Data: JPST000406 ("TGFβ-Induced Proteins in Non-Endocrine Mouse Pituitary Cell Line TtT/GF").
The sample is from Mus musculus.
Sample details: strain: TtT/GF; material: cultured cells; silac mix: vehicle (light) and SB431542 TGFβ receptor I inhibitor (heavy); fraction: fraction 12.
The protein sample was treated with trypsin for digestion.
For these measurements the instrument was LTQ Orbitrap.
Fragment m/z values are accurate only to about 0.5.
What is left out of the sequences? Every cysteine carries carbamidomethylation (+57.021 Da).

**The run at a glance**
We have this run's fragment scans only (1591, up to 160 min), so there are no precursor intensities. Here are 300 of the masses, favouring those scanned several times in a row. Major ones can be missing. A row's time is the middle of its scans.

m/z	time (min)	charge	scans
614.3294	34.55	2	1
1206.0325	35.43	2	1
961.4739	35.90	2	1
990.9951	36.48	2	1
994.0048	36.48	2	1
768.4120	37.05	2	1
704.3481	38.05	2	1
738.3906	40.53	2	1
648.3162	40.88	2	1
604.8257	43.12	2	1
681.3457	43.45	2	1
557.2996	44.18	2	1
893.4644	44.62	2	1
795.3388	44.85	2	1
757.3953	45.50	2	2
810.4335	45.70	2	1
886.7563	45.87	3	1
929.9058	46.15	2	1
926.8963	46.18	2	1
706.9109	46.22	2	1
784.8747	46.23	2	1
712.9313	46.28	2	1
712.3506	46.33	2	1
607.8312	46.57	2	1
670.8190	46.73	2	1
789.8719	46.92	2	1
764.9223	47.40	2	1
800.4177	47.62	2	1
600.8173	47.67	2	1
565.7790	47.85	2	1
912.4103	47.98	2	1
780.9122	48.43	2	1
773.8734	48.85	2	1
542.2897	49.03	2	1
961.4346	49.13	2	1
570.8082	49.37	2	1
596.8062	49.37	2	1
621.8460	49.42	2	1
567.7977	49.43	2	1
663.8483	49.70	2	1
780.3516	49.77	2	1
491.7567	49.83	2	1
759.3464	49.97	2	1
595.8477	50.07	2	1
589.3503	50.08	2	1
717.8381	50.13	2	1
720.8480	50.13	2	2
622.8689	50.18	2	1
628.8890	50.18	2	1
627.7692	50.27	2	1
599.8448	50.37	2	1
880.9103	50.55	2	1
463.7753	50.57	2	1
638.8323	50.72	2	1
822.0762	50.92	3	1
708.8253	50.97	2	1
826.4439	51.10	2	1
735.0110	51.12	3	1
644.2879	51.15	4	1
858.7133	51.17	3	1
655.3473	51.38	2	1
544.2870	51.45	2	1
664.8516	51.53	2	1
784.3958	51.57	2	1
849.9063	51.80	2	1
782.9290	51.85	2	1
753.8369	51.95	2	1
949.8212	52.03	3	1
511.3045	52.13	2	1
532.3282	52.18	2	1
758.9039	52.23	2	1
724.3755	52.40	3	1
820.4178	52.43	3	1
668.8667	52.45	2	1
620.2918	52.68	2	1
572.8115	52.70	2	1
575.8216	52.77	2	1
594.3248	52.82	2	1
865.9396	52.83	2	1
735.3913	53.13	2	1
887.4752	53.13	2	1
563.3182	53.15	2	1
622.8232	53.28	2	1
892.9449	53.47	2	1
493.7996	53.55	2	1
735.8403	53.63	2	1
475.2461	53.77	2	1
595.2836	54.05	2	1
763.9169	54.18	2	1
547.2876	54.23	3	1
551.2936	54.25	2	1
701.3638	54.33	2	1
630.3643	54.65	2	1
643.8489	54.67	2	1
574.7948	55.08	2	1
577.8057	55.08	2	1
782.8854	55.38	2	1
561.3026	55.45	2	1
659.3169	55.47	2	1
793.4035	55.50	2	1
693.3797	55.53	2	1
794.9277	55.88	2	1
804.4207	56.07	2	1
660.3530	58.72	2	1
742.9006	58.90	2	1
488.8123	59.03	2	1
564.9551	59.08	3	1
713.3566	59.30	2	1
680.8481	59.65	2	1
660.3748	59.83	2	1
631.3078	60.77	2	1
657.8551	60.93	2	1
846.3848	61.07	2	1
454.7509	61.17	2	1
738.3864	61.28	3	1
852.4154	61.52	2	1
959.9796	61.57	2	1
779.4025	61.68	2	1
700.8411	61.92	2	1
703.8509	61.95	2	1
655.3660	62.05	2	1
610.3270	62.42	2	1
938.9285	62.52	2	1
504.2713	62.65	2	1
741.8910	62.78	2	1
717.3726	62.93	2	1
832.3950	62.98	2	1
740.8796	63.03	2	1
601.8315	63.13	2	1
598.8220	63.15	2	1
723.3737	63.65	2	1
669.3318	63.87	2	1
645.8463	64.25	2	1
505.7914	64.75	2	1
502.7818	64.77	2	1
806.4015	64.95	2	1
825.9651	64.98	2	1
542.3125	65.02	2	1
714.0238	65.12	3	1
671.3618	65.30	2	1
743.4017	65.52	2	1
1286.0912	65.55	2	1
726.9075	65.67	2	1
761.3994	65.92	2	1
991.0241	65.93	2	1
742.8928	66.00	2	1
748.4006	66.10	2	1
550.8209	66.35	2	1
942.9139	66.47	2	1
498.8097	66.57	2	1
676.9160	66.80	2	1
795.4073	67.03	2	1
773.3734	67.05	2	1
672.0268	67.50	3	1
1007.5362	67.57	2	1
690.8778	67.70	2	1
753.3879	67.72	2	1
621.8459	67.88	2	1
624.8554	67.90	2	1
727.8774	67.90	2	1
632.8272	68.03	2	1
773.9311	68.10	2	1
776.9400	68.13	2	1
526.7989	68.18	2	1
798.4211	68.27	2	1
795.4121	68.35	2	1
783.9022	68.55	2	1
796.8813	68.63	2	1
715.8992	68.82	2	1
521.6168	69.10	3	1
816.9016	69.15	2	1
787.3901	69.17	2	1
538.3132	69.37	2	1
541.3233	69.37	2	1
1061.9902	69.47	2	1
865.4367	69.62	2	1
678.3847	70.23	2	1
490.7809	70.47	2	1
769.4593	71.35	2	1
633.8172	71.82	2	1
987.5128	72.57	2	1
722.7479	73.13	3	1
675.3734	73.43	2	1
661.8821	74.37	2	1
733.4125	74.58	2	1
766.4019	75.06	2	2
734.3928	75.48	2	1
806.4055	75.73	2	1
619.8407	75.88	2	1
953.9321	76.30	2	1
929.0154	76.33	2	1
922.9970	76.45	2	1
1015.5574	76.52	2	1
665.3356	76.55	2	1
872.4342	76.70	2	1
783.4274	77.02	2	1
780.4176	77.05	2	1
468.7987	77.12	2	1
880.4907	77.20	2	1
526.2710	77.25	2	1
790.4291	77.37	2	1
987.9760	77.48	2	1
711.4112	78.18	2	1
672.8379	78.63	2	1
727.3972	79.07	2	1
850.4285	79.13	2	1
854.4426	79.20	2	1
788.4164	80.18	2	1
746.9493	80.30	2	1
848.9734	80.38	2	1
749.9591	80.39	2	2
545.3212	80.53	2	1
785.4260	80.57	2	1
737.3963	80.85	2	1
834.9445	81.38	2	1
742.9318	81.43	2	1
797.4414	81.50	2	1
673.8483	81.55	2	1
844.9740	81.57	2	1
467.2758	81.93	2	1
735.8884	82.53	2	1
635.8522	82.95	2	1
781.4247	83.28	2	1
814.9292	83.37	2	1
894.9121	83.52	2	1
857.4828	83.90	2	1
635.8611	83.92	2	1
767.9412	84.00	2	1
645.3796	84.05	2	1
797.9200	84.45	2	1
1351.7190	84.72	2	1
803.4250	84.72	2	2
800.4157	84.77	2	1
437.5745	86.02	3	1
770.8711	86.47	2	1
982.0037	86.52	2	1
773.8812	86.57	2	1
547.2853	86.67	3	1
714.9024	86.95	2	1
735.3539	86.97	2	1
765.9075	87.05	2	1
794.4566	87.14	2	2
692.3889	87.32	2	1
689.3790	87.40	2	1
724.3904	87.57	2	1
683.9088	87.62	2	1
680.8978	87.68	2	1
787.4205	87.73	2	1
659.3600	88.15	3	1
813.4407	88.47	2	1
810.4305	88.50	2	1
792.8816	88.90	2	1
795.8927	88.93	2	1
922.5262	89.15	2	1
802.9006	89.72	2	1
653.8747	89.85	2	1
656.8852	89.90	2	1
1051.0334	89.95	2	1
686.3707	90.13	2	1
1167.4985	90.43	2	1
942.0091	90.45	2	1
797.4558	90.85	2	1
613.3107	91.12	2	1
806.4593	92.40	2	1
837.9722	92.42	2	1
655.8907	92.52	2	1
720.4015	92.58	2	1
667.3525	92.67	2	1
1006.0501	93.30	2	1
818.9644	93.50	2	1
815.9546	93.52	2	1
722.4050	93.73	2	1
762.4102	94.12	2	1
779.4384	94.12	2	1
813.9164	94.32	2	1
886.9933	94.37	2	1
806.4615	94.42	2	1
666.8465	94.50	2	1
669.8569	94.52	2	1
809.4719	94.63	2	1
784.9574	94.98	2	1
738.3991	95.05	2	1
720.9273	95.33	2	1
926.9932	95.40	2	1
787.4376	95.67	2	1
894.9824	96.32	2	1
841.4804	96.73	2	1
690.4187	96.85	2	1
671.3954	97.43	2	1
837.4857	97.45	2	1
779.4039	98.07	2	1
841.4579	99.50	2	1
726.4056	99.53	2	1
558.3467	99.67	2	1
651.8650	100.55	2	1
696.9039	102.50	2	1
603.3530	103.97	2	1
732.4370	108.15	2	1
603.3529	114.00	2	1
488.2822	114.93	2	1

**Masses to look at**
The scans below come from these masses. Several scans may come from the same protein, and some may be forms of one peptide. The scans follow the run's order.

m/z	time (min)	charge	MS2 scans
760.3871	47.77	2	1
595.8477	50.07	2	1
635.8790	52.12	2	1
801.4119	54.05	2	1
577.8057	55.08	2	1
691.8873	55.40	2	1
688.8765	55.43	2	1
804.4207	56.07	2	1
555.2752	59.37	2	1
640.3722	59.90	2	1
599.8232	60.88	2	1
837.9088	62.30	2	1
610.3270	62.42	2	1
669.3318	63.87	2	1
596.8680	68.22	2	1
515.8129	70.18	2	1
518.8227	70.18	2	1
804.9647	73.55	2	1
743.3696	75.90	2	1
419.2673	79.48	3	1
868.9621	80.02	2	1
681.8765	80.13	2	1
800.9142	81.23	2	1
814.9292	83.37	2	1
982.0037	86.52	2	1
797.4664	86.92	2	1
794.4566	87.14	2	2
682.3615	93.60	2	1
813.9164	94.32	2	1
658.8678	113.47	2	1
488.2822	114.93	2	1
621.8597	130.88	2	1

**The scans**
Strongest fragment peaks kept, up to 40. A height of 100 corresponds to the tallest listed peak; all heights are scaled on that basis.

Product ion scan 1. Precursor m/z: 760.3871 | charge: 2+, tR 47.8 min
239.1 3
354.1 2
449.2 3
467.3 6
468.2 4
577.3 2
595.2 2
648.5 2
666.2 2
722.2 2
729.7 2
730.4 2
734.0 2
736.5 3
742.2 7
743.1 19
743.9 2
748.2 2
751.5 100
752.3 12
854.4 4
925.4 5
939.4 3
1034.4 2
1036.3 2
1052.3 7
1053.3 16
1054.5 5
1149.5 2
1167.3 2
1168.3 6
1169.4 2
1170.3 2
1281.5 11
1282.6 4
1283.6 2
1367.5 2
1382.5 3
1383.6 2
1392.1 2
Interpretation: HTLDGAACLLNSNK[+6.0201]
Reliability: 99%
Peaks accounted for: 354.1 is y3 | 854.4 is y7 | 925.4 is y8 | 1053.3 is y10 | 1168.3 is y11 | 1281.5 is y12 | 1382.5 is y13 | 239.1 is b2 | 467.3 is b4 | 595.2 is b6 | 666.2 is b7 | 939.4 is b9 | 1052.3 is b10 | 1367.5 is b13 | 449.2 is b4-H2O | 577.3 is b6-H2O | 1034.4 is b10-H2O | 1149.5 is b11-NH3 | 751.5 is precursor-H2O++ | 1054.5 is y10 13C | 1169.4 is y11 13C | 1282.6 is y12 13C | 1383.6 is y13 13C

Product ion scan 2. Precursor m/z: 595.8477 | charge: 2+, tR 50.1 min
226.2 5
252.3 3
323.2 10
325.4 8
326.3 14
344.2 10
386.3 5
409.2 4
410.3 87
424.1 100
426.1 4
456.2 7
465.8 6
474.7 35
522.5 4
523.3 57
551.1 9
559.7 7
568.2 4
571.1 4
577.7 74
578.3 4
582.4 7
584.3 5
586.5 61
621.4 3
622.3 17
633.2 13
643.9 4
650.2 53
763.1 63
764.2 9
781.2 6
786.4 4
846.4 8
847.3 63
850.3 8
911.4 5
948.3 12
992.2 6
Interpretation: ELTPQVISAAR[+6.0201]
Reliability: 99%
Peaks accounted for: 252.3 is y2 | 323.2 is y3 | 410.3 is y4 | 523.3 is y5 | 622.3 is y6 | 847.3 is y8 | 424.1 is y8++ | 948.3 is y9 | 474.7 is y9++ | 344.2 is b3 | 781.2 is b7 | 326.3 is b3-H2O | 551.1 is b5-H2O | 911.4 is a9 | 586.5 is precursor-H2O++

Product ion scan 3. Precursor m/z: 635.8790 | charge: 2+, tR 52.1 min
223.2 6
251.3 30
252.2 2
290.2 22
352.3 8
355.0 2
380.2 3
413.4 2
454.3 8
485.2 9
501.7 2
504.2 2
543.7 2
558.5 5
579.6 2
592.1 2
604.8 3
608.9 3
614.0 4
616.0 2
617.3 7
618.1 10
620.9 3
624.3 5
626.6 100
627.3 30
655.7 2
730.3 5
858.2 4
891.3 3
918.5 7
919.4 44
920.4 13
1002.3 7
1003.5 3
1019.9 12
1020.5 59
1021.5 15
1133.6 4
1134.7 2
Interpretation: HLTPVTLELGGK[+6.0201]
Reliability: 50%
Peaks accounted for: 380.2 is y4 | 919.4 is y9 | 1020.5 is y10 | 1133.6 is y11 | 251.3 is b2 | 352.3 is b3 | 891.3 is b8 | 223.2 is a2 | 626.6 is precursor-H2O++ | 920.4 is y9 13C | 1021.5 is y10 13C | 1134.7 is y11 13C

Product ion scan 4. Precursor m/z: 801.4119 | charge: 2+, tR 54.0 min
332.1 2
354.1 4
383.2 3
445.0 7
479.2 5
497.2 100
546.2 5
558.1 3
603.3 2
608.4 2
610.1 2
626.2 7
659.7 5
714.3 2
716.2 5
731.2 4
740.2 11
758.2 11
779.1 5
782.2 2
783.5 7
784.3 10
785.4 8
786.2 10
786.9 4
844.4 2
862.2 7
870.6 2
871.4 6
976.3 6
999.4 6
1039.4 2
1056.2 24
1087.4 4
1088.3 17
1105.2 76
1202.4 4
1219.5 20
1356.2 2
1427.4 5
Interpretation: VALVYGQMNEPPGAR
Reliability: 99%
Peaks accounted for: 497.2 is y5 | 626.2 is y6 | 740.2 is y7 | 871.4 is y8 | 999.4 is y9 | 1056.2 is y10 | 1219.5 is y11 | 610.1 is y11++ | 659.7 is y12++ | 716.2 is y13++ | 546.2 is b5 | 603.3 is b6 | 731.2 is b7 | 862.2 is b8 | 976.3 is b9 | 1105.2 is b10 | 1427.4 is b14 | 479.2 is y5-H2O | 1039.4 is y10-NH3 | 714.3 is b7-NH3 | 844.4 is b8-H2O | 1087.4 is b10-H2O | 1088.3 is b10-NH3

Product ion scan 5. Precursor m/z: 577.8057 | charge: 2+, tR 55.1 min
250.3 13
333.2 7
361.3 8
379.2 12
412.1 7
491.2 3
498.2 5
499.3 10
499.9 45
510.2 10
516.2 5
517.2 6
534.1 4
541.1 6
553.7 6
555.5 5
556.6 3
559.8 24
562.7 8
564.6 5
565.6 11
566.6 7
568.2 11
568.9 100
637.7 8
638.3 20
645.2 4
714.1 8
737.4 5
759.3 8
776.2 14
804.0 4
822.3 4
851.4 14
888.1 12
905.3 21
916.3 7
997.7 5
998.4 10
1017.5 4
Interpretation: GVFNVQMEPK[+6.0201]
Reliability: 99%
Peaks accounted for: 250.3 is y2 | 379.2 is y3 | 510.2 is y4 | 638.3 is y5 | 737.4 is y6 | 851.4 is y7 | 998.4 is y8 | 499.9 is y8++ | 517.2 is b5 | 645.2 is b6 | 776.2 is b7 | 905.3 is b8 | 361.3 is y3-H2O | 499.3 is b5-H2O | 759.3 is b7-NH3 | 568.9 is precursor-H2O++

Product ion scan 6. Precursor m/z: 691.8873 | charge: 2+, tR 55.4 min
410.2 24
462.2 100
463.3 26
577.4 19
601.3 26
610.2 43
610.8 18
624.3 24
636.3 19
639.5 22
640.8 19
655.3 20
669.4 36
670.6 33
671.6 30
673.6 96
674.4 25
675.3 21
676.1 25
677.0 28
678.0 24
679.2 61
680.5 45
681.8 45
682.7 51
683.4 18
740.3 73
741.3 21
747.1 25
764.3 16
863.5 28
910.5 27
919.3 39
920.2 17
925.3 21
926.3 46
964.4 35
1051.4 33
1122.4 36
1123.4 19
Interpretation: YPASTVQILGAEK[+6.0201]
Reliability: 99%
Peaks accounted for: 410.2 is y4 | 636.3 is y6 | 764.3 is y7 | 863.5 is y8 | 964.4 is y9 | 1051.4 is y10 | 1122.4 is y11 | 610.2 is y12++ | 747.1 is b7 | 601.3 is b6-H2O or y12-H2O++ | 682.7 is precursor-H2O++ | 1123.4 is y11 13C

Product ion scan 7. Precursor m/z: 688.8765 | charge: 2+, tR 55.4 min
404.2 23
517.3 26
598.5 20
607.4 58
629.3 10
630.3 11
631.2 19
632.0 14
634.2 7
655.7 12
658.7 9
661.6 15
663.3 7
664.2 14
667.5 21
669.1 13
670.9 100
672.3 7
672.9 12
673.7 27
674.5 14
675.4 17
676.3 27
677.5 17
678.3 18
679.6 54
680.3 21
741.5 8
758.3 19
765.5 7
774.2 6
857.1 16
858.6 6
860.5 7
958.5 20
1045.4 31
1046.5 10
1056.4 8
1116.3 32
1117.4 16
Against scan 6, this peptide measures about 6.02 Da lighter. Moved by the same mass: that scan's y4 to 404.2, y6 to 630.3, y7 to 758.3, y8 to 857.1, y9 to 958.5.
Interpretation: YPASTVQILGAEK
Reliability: 99%
Peaks accounted for: 404.2 is y4 | 517.3 is y5 | 630.3 is y6 | 758.3 is y7 | 857.1 is y8 | 958.5 is y9 | 1045.4 is y10 | 1116.3 is y11 | 607.4 is y12++ | 860.5 is b8 | 679.6 is precursor-H2O++ | 1046.5 is y10 13C | 1117.4 is y11 13C

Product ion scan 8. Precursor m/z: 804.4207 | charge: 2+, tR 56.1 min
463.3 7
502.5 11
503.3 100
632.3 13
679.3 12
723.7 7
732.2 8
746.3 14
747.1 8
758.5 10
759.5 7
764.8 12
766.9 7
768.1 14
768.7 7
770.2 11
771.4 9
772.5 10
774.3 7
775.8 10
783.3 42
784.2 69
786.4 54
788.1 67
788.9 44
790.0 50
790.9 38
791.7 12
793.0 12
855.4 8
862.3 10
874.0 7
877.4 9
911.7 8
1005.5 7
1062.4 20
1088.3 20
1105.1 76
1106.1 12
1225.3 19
Relative to scan 4, the neutral mass is about 6.02 Da heavier. Recurring here: that scan's b8. Moved by the same mass: scan 4's y5 to 503.3, y6 to 632.3, y7 to 746.3, y8 to 877.4, y9 to 1005.5.
Interpretation: VALVYGQMNEPPGAR[+6.0201]
Reliability: 99%
Peaks accounted for: 503.3 is y5 | 632.3 is y6 | 746.3 is y7 | 877.4 is y8 | 1005.5 is y9 | 1062.4 is y10 | 1225.3 is y11 | 862.3 is b8 | 1088.3 is b10-NH3 | 747.1 is y7 13C

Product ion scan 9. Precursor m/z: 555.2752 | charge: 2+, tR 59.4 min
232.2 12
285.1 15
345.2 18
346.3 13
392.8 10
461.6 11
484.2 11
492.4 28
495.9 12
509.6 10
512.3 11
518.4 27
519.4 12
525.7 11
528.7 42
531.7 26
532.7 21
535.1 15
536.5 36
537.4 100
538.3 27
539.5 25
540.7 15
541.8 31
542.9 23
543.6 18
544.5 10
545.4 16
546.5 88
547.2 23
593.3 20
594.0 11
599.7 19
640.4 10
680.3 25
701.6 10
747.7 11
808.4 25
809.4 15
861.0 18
Interpretation: WDQSTFIGR
Reliability: 90%
Peaks accounted for: 232.2 is y2 | 345.2 is y3 | 492.4 is y4 | 593.3 is y5 | 680.3 is y6 | 808.4 is y7 | 546.5 is precursor-H2O++ | 809.4 is y7 13C

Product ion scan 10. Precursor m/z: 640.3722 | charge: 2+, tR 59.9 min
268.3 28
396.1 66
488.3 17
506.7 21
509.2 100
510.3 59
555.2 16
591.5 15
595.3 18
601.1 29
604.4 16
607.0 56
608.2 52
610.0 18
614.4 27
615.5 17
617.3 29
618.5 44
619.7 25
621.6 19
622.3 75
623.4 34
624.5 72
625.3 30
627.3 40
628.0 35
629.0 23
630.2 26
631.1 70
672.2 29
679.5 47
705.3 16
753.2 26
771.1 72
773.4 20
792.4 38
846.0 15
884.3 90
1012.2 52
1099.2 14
Interpretation: AVTSEIAVLQSR[+6.0201]
Reliability: 99%
Peaks accounted for: 396.1 is y3 | 509.2 is y4 | 679.5 is y6 | 792.4 is y7 | 555.2 is y10++ | 488.3 is b5 | 601.1 is b6 | 672.2 is b7 | 771.1 is b8 | 884.3 is b9 | 1099.2 is b11 | 753.2 is b8-H2O | 631.1 is precursor-H2O++

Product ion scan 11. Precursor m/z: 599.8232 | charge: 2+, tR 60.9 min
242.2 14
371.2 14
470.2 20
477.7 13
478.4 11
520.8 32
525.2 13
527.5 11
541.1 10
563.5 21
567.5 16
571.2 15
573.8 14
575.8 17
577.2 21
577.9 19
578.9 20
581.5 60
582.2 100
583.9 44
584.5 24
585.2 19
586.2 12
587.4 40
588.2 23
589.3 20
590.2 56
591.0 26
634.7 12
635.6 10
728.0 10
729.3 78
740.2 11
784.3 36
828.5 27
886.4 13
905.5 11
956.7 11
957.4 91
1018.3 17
Interpretation: LQEVFGCAIR[+6.0201]
Reliability: 99%
Peaks accounted for: 525.2 is y4 | 582.2 is y5 | 729.3 is y6 | 828.5 is y7 | 957.4 is y8 | 242.2 is b2 | 371.2 is b3 | 470.2 is b4 | 905.5 is b8 | 1018.3 is b9

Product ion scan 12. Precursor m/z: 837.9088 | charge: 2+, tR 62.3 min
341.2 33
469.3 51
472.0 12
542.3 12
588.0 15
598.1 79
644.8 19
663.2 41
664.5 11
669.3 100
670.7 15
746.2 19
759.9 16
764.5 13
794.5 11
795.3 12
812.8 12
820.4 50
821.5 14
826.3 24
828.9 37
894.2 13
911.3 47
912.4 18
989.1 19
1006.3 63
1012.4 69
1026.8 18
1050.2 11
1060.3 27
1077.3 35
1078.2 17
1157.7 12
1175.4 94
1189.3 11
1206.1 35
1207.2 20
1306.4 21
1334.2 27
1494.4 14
Interpretation: ALLAMYTNQAEQCR[+6.0201]
Reliability: 99%
Peaks accounted for: 598.1 is y4 | 669.3 is y5 | 911.3 is y7 | 1012.4 is y8 | 1175.4 is y9 | 1306.4 is y10 | 663.2 is b6 | 1006.3 is b9 | 1077.3 is b10 | 1494.4 is b13 | 894.2 is y7-NH3 | 644.8 is y10-H2O++ | 746.2 is b7-H2O or y12++ | 828.9 is precursor-H2O++ | 912.4 is y7 13C | 1078.2 is b10 13C

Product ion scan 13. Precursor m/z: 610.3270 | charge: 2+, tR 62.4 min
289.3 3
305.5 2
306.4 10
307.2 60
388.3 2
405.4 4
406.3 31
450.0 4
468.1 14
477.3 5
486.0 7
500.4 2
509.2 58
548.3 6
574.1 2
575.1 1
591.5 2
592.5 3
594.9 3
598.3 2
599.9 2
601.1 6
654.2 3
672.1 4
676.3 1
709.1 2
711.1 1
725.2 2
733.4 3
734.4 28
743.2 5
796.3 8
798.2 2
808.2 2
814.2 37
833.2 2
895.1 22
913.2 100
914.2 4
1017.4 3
Interpretation: DSPSVWAAVPGK[+6.0201]
Reliability: 99%
Peaks accounted for: 307.2 is y3 | 406.3 is y4 | 477.3 is y5 | 548.3 is y6 | 734.4 is y7 | 833.2 is y8 | 1017.4 is y10 | 509.2 is y10++ | 486.0 is b5 | 672.1 is b6 | 743.2 is b7 | 814.2 is b8 | 913.2 is b9 | 468.1 is b5-H2O | 654.2 is b6-H2O | 725.2 is b7-H2O | 796.3 is b8-H2O | 895.1 is b9-H2O | 914.2 is b9 13C

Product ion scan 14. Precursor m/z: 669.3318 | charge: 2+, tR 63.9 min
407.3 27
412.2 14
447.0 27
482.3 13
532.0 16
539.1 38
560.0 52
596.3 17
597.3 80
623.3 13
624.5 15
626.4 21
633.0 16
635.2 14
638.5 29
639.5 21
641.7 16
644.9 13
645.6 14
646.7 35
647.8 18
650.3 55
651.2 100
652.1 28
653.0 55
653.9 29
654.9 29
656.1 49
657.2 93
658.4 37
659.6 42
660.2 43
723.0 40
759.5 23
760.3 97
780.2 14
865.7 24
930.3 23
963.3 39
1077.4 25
Interpretation: EMFGLYGQTTGK[+6.0201]
Reliability: 75%
Peaks accounted for: 412.2 is y4 | 597.3 is y6 | 760.3 is y7 | 930.3 is y9 | 1077.4 is y10 | 539.1 is y10++ | 447.0 is b4-H2O | 780.2 is b7-H2O | 660.2 is precursor-H2O++

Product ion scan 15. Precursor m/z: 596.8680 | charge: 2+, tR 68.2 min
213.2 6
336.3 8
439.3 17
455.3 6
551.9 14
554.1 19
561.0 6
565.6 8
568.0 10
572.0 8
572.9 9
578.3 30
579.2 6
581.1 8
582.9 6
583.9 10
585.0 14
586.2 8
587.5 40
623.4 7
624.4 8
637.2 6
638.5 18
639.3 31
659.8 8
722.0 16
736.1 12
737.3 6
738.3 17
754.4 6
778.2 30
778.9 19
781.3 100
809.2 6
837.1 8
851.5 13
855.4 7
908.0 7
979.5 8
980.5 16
Interpretation: VLELVSITANK[+6.0201]
Reliability: 99%
Peaks accounted for: 439.3 is y4 | 639.3 is y6 | 738.3 is y7 | 851.5 is y8 | 980.5 is y9 | 213.2 is b2 | 455.3 is b4 | 554.1 is b5 | 754.4 is b7 | 855.4 is b8 | 623.4 is b6-H2O | 587.5 is precursor-H2O++

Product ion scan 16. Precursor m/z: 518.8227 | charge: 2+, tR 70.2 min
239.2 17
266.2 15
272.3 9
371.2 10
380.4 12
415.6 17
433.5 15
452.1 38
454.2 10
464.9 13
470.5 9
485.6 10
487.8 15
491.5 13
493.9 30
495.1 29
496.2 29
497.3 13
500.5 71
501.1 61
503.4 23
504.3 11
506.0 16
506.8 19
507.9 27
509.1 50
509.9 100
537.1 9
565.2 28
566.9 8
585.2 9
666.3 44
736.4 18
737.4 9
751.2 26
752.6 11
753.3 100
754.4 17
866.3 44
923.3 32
Interpretation: LGLSTLGELK[+6.0201]
Reliability: 99%
Peaks accounted for: 266.2 is y2 | 452.1 is y4 | 565.2 is y5 | 666.3 is y6 | 753.3 is y7 | 866.3 is y8 | 923.3 is y9 | 371.2 is b4 | 585.2 is b6 | 454.2 is b5-H2O | 509.9 is precursor-H2O++ | 754.4 is y7 13C

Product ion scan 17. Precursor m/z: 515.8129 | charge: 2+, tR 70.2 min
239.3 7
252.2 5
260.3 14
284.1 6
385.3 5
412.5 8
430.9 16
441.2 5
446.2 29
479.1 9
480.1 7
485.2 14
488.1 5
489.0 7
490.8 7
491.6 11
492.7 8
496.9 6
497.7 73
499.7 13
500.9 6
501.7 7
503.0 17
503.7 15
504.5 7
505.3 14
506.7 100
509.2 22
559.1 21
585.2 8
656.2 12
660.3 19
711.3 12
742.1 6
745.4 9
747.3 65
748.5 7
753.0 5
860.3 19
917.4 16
Against scan 16, this peptide measures about 6.02 Da lighter. The peaks in common include that scan's b6. Moved by the same mass: scan 16's y2 to 260.3, y4 to 446.2, y5 to 559.1, y6 to 660.3, y7 to 747.3.
Interpretation: LGLSTLGELK
Reliability: 99%
Peaks accounted for: 260.3 is y2 | 446.2 is y4 | 559.1 is y5 | 660.3 is y6 | 747.3 is y7 | 860.3 is y8 | 430.9 is y8++ | 917.4 is y9 | 284.1 is b3 | 585.2 is b6 | 506.7 is precursor-H2O++ | 748.5 is y7 13C

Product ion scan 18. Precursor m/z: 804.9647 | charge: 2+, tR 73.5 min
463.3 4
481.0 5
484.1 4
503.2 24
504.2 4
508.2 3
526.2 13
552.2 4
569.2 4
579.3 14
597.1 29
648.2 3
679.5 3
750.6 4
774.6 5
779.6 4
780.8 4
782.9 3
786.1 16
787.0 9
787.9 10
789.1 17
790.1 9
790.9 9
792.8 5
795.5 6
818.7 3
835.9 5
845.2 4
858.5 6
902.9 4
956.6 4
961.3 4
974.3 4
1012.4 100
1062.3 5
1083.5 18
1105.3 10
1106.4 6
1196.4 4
Interpretation: AAAAGALAPGPLPDLAAR[+6.0201]
Reliability: 90%
Peaks accounted for: 648.2 is y6 | 858.5 is y8 | 1012.4 is y10 | 1083.5 is y11 | 526.2 is b7 | 597.1 is b8 | 961.3 is b12 | 508.2 is b7-H2O | 579.3 is b8-H2O | 569.2 is a8

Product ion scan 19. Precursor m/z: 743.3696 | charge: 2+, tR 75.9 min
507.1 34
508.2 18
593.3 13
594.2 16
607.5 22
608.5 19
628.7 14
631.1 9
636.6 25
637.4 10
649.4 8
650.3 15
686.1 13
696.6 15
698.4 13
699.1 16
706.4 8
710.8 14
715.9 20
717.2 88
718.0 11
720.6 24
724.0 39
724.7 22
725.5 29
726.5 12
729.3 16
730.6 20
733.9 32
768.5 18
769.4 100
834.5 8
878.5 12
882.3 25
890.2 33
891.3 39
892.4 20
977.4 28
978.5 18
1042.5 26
Interpretation: GEWACIPYSQLR[+6.0201]
Reliability: 65%
Peaks accounted for: 769.4 is y6 | 882.3 is y7 | 1042.5 is y8 | 650.3 is y10++ | 717.2 is b6 | 977.4 is b8 | 699.1 is b6-H2O | 733.9 is precursor-H2O++ | 718.0 is b6 13C | 978.5 is b8 13C

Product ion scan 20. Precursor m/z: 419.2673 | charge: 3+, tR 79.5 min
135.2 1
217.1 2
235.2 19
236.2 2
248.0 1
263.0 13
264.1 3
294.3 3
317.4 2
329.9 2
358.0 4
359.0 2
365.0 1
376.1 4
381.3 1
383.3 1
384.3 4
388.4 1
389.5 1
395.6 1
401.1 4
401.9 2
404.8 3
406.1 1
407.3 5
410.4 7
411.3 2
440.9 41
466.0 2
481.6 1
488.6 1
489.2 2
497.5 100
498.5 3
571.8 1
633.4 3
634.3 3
Interpretation: DFLLK[+6.0201]PELLR[+6.0201]
Reliability: 99%
Peaks accounted for: 294.3 is y2 | 407.3 is y3 | 633.4 is y5 | 384.3 is y6++ | 440.9 is y7++ | 497.5 is y8++ | 263.0 is b2 | 376.1 is b3 | 489.2 is b4 | 235.2 is a2

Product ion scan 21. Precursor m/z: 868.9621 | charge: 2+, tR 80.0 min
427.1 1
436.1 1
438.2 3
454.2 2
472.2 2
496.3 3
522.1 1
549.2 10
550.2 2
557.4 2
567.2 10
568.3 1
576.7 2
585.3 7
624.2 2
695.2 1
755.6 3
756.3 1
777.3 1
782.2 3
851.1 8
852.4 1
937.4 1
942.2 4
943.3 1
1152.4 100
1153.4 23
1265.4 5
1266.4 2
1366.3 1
Interpretation: LLGSTIPLCSAQWER[+6.0201]
Reliability: 99%
Peaks accounted for: 496.3 is y3 | 624.2 is y4 | 695.2 is y5 | 782.2 is y6 | 942.2 is y7 | 1152.4 is y9 | 576.7 is y9++ | 1265.4 is y10 | 755.6 is y13++ | 585.3 is b6 | 567.2 is b6-H2O | 568.3 is b6-H2O 13C | 943.3 is y7 13C | 1153.4 is y9 13C | 1266.4 is y10 13C

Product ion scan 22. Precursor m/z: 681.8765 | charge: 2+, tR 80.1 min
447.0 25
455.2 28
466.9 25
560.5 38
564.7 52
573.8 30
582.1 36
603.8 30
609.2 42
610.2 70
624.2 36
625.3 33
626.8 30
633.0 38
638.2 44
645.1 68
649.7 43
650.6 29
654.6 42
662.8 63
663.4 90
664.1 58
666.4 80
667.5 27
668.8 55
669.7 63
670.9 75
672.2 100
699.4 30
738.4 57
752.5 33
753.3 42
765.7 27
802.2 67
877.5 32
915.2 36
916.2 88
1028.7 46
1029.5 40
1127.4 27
Interpretation: YAVLYQPLFDK[+6.0201]
Reliability: 99%
Peaks accounted for: 625.3 is y5 | 753.3 is y6 | 916.2 is y7 | 1029.5 is y8 | 564.7 is y9++ | 447.0 is b4 | 610.2 is b5 | 738.4 is b6

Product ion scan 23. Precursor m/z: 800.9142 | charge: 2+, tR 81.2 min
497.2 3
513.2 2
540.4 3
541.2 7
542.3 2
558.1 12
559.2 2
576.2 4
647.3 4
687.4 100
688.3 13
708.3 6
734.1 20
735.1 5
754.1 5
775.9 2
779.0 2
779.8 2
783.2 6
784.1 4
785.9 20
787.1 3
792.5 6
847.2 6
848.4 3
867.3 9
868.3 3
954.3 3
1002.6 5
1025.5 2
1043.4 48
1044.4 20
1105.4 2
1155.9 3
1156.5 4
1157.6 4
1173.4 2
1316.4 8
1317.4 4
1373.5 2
Interpretation: GQVCLPVISAENWK
Reliability: 90%
Peaks accounted for: 576.2 is y4 | 647.3 is y5 | 734.1 is y6 | 847.2 is y7 | 1043.4 is y9 | 1156.5 is y10 | 1316.4 is y11 | 708.3 is y12++ | 558.1 is b5 | 754.1 is b7 | 867.3 is b8 | 954.3 is b9 | 559.2 is b5 13C | 735.1 is y6 13C | 848.4 is y7 13C | 868.3 is b8 13C | 1044.4 is y9 13C | 1157.6 is y10 13C | 1317.4 is y11 13C

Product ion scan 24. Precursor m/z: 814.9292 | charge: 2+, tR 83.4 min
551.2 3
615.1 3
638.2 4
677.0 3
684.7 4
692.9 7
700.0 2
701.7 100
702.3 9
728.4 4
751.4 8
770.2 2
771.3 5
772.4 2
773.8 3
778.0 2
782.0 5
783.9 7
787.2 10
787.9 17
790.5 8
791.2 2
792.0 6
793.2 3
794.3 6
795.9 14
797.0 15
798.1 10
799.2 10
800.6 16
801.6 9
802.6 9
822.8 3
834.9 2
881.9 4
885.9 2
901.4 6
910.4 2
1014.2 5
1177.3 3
Interpretation: ILPQYLSNWTMEK[+6.0201]
Reliability: 35%
Peaks accounted for: 701.7 is y11++ | 615.1 is b5 | 728.4 is b6

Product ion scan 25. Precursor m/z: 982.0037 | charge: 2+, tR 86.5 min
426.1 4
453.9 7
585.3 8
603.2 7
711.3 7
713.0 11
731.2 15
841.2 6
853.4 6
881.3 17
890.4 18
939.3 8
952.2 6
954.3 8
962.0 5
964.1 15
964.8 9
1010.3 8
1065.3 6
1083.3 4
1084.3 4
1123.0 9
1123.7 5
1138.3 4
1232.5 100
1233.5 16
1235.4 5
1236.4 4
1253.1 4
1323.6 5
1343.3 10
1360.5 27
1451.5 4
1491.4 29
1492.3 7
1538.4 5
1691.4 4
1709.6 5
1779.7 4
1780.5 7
Interpretation: DAATIMQPYFTSNGLVTK[+6.0201]
Reliability: 90%
Peaks accounted for: 1232.5 is y11 | 1360.5 is y12 | 1491.4 is y13 | 853.4 is y15++ | 603.2 is b6 | 731.2 is b7 | 1138.3 is b10 | 1709.6 is b16 | 954.3 is y9-H2O | 453.9 is b5-H2O | 1233.5 is y11 13C | 1492.3 is y13 13C

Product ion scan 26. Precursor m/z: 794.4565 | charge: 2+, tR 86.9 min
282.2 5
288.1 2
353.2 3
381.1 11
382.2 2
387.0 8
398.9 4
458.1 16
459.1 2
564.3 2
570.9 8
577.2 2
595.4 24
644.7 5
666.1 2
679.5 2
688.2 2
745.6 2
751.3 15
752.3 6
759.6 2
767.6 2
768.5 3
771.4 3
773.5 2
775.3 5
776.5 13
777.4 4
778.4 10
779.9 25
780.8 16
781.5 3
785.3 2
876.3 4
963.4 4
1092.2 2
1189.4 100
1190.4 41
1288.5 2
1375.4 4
Interpretation: VLSVPESTPFTAVLK
Reliability: 99%
Peaks accounted for: 775.3 is y7 | 876.3 is y8 | 963.4 is y9 | 1092.2 is y10 | 1189.4 is y11 | 595.4 is y11++ | 644.7 is y12++ | 1375.4 is y13 | 688.2 is y13++ | 398.9 is b4 | 381.1 is b4-H2O | 382.2 is b4-H2O 13C | 1190.4 is y11 13C

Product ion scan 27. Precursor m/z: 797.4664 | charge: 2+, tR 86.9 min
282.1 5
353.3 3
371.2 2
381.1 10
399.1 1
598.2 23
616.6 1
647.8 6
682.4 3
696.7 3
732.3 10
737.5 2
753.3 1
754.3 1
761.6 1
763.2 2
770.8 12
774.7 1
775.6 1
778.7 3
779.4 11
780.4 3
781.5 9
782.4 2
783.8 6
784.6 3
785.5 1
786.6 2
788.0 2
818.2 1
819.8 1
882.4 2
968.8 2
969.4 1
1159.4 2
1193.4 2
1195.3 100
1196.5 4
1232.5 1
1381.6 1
Relative to scan 26, the neutral mass is about 6.02 Da heavier. Shifted by that mass, divided by the ion's charge: scan 26's y7 to 781.5, y11 to 1195.3, y11++ to 598.2, y12++ to 647.8.
Interpretation: VLSVPESTPFTAVLK[+6.0201]
Reliability: 90%
Peaks accounted for: 781.5 is y7 | 1195.3 is y11 | 598.2 is y11++ | 647.8 is y12++ | 682.4 is y13-H2O++ | 282.1 is b3-H2O | 381.1 is b4-H2O | 782.4 is y7 13C | 1196.5 is y11 13C

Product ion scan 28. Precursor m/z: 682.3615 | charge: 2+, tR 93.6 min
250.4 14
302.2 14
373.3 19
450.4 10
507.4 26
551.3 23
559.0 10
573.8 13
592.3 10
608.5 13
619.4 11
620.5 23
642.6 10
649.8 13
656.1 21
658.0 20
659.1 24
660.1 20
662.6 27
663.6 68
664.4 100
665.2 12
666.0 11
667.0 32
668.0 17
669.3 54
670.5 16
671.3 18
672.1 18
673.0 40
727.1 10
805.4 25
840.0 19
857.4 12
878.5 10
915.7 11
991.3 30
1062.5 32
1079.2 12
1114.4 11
Interpretation: WDAWNALGSLPK[+6.0201]
Reliability: 99%
Peaks accounted for: 250.4 is y2 | 450.4 is y4 | 507.4 is y5 | 620.5 is y6 | 805.4 is y8 | 1062.5 is y10 | 302.2 is b2 | 373.3 is b3 | 559.0 is b4 | 857.4 is b7 | 1114.4 is b10

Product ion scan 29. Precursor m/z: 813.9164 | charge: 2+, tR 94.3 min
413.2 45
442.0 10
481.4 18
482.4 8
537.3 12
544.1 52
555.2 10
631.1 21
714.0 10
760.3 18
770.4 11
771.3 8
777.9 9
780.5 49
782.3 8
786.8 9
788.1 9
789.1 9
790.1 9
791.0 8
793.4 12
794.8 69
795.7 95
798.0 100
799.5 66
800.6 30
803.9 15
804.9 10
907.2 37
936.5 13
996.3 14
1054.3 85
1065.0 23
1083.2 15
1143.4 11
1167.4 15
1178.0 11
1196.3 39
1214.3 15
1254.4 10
Interpretation: ISATSIFFESMPYK[+6.0201]
Reliability: 99%
Peaks accounted for: 413.2 is y3 | 544.1 is y4 | 631.1 is y5 | 760.3 is y6 | 907.2 is y7 | 1054.3 is y8 | 1167.4 is y9 | 1254.4 is y10 | 714.0 is y12++ | 996.3 is b9 | 1083.2 is b10 | 1214.3 is b11 | 442.0 is b5-H2O | 555.2 is b6-H2O

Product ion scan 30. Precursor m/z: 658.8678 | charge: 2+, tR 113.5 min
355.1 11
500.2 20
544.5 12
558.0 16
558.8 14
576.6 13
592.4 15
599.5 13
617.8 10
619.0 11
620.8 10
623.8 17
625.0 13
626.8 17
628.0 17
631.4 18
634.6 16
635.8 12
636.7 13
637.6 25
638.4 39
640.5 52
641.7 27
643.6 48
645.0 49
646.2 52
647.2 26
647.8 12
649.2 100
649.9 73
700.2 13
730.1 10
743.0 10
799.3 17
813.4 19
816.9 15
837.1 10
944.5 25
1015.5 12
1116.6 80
Interpretation: VTLVMVGLDNAGK
Reliability: 90%
Peaks accounted for: 1116.6 is y11 | 544.5 is b5 | 643.6 is b6 | 813.4 is b8 | 649.9 is precursor-H2O++

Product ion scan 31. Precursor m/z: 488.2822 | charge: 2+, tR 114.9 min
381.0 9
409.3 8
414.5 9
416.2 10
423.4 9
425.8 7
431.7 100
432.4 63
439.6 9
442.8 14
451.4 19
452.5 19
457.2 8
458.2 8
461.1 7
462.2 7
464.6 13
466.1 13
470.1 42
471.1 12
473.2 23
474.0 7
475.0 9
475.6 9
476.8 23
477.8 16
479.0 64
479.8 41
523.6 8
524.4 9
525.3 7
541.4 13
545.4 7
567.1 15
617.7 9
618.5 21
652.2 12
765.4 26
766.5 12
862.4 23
Interpretation: ASSEGLSK[+6.0201]GK[+6.0201]
Reliability: 45%
Peaks accounted for: 431.7 is y4 | 409.3 is y8++ | 432.4 is b5 | 545.4 is b6 | 414.5 is y4-NH3 or b5-H2O | 479.0 is precursor-H2O++

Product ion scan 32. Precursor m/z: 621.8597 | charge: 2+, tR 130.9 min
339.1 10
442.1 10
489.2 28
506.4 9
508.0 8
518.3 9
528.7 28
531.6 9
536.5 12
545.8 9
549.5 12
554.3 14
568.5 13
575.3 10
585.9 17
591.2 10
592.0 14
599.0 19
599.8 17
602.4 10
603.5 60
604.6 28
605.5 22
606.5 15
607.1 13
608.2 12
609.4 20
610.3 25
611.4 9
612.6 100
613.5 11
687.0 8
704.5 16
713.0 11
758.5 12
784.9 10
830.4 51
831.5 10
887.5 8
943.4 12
Interpretation: ADLINNLGTIAK
Reliability: 75%
Peaks accounted for: 489.2 is y5 | 602.4 is y6 | 830.4 is y8 | 943.4 is y9 | 612.6 is precursor-H2O++ | 831.5 is y8 13C

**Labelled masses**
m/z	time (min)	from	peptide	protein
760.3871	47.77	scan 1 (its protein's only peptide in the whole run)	HTLDGAACLLNSNK[+6.0201]	Mob4 (rests on one peptide)
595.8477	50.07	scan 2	ELTPQVISAAR[+6.0201]	Vcl
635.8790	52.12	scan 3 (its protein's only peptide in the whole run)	HLTPVTLELGGK[+6.0201] (uncertain)	Aldh3a1 (or a close relative), if the peptide is right (rests on one peptide)
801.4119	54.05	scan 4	VALVYGQMNEPPGAR	Atp5f1b
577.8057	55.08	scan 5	GVFNVQMEPK[+6.0201]	Eif2s1
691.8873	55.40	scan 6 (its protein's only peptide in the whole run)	YPASTVQILGAEK[+6.0201]	Nop56 (rests on one peptide)
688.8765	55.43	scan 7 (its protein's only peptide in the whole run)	YPASTVQILGAEK	Nop56 (rests on one peptide)
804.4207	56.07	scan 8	VALVYGQMNEPPGAR[+6.0201]	Atp5f1b
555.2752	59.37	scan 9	WDQSTFIGR	-
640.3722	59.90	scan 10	AVTSEIAVLQSR[+6.0201]	Rpn1
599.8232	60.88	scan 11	LQEVFGCAIR[+6.0201]	Rars1
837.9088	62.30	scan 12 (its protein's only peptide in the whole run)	ALLAMYTNQAEQCR[+6.0201]	Srp72 (rests on one peptide)
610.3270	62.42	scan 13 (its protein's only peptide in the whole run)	DSPSVWAAVPGK[+6.0201]	Pfn1 (rests on one peptide)
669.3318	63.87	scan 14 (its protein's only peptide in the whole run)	EMFGLYGQTTGK[+6.0201] (uncertain)	Sar1b, if the peptide is right (rests on one peptide)
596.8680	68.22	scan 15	VLELVSITANK[+6.0201]	Shmt2
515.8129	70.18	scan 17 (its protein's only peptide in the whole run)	LGLSTLGELK	Tpd52l2 (rests on one peptide)
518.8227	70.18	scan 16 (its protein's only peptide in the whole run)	LGLSTLGELK[+6.0201]	Tpd52l2 (rests on one peptide)
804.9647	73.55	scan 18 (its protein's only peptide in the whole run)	AAAAGALAPGPLPDLAAR[+6.0201]	Uap1l1 (rests on one peptide)
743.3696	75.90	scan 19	GEWACIPYSQLR[+6.0201] (uncertain)	Fn1, if the peptide is right
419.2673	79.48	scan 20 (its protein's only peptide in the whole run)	DFLLK[+6.0201]PELLR[+6.0201]	Ddx39a (or a close relative) (rests on one peptide)
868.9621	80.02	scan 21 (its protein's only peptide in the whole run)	LLGSTIPLCSAQWER[+6.0201]	Cpt1a (rests on one peptide)
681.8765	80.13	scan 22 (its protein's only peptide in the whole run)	YAVLYQPLFDK[+6.0201]	Nap1l1 (rests on one peptide)
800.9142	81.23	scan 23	GQVCLPVISAENWK	-
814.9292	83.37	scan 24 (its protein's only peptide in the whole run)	ILPQYLSNWTMEK[+6.0201] (only a guess)	Aifm1, if the peptide is right (rests on one peptide)
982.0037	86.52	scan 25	DAATIMQPYFTSNGLVTK[+6.0201]	Dync1h1
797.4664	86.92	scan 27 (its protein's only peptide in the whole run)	VLSVPESTPFTAVLK[+6.0201]	Ufm1 (rests on one peptide)
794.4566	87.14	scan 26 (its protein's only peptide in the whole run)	VLSVPESTPFTAVLK	Ufm1 (rests on one peptide)
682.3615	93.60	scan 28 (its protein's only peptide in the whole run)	WDAWNALGSLPK[+6.0201]	Eci2 (rests on one peptide)
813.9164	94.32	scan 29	ISATSIFFESMPYK[+6.0201]	Shmt2 (or a close relative)
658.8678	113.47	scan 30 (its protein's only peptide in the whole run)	VTLVMVGLDNAGK	Arl13b (rests on one peptide)
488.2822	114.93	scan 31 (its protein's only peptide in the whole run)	ASSEGLSK[+6.0201]GK[+6.0201] (only a guess)	Luzp1, if the peptide is right (rests on one peptide)
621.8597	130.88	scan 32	ADLINNLGTIAK (uncertain)	Hsp90ab1 (or a close relative), if the peptide is right

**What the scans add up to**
- Scans 15 and 29: 2 peptides of Serine hydroxymethyltransferase, mitochondrial (Shmt2, Q9CZN7). These scans cover residues 183-196 and 399-409 of its 504 residues. 1 of the peptides could also come from a close relative.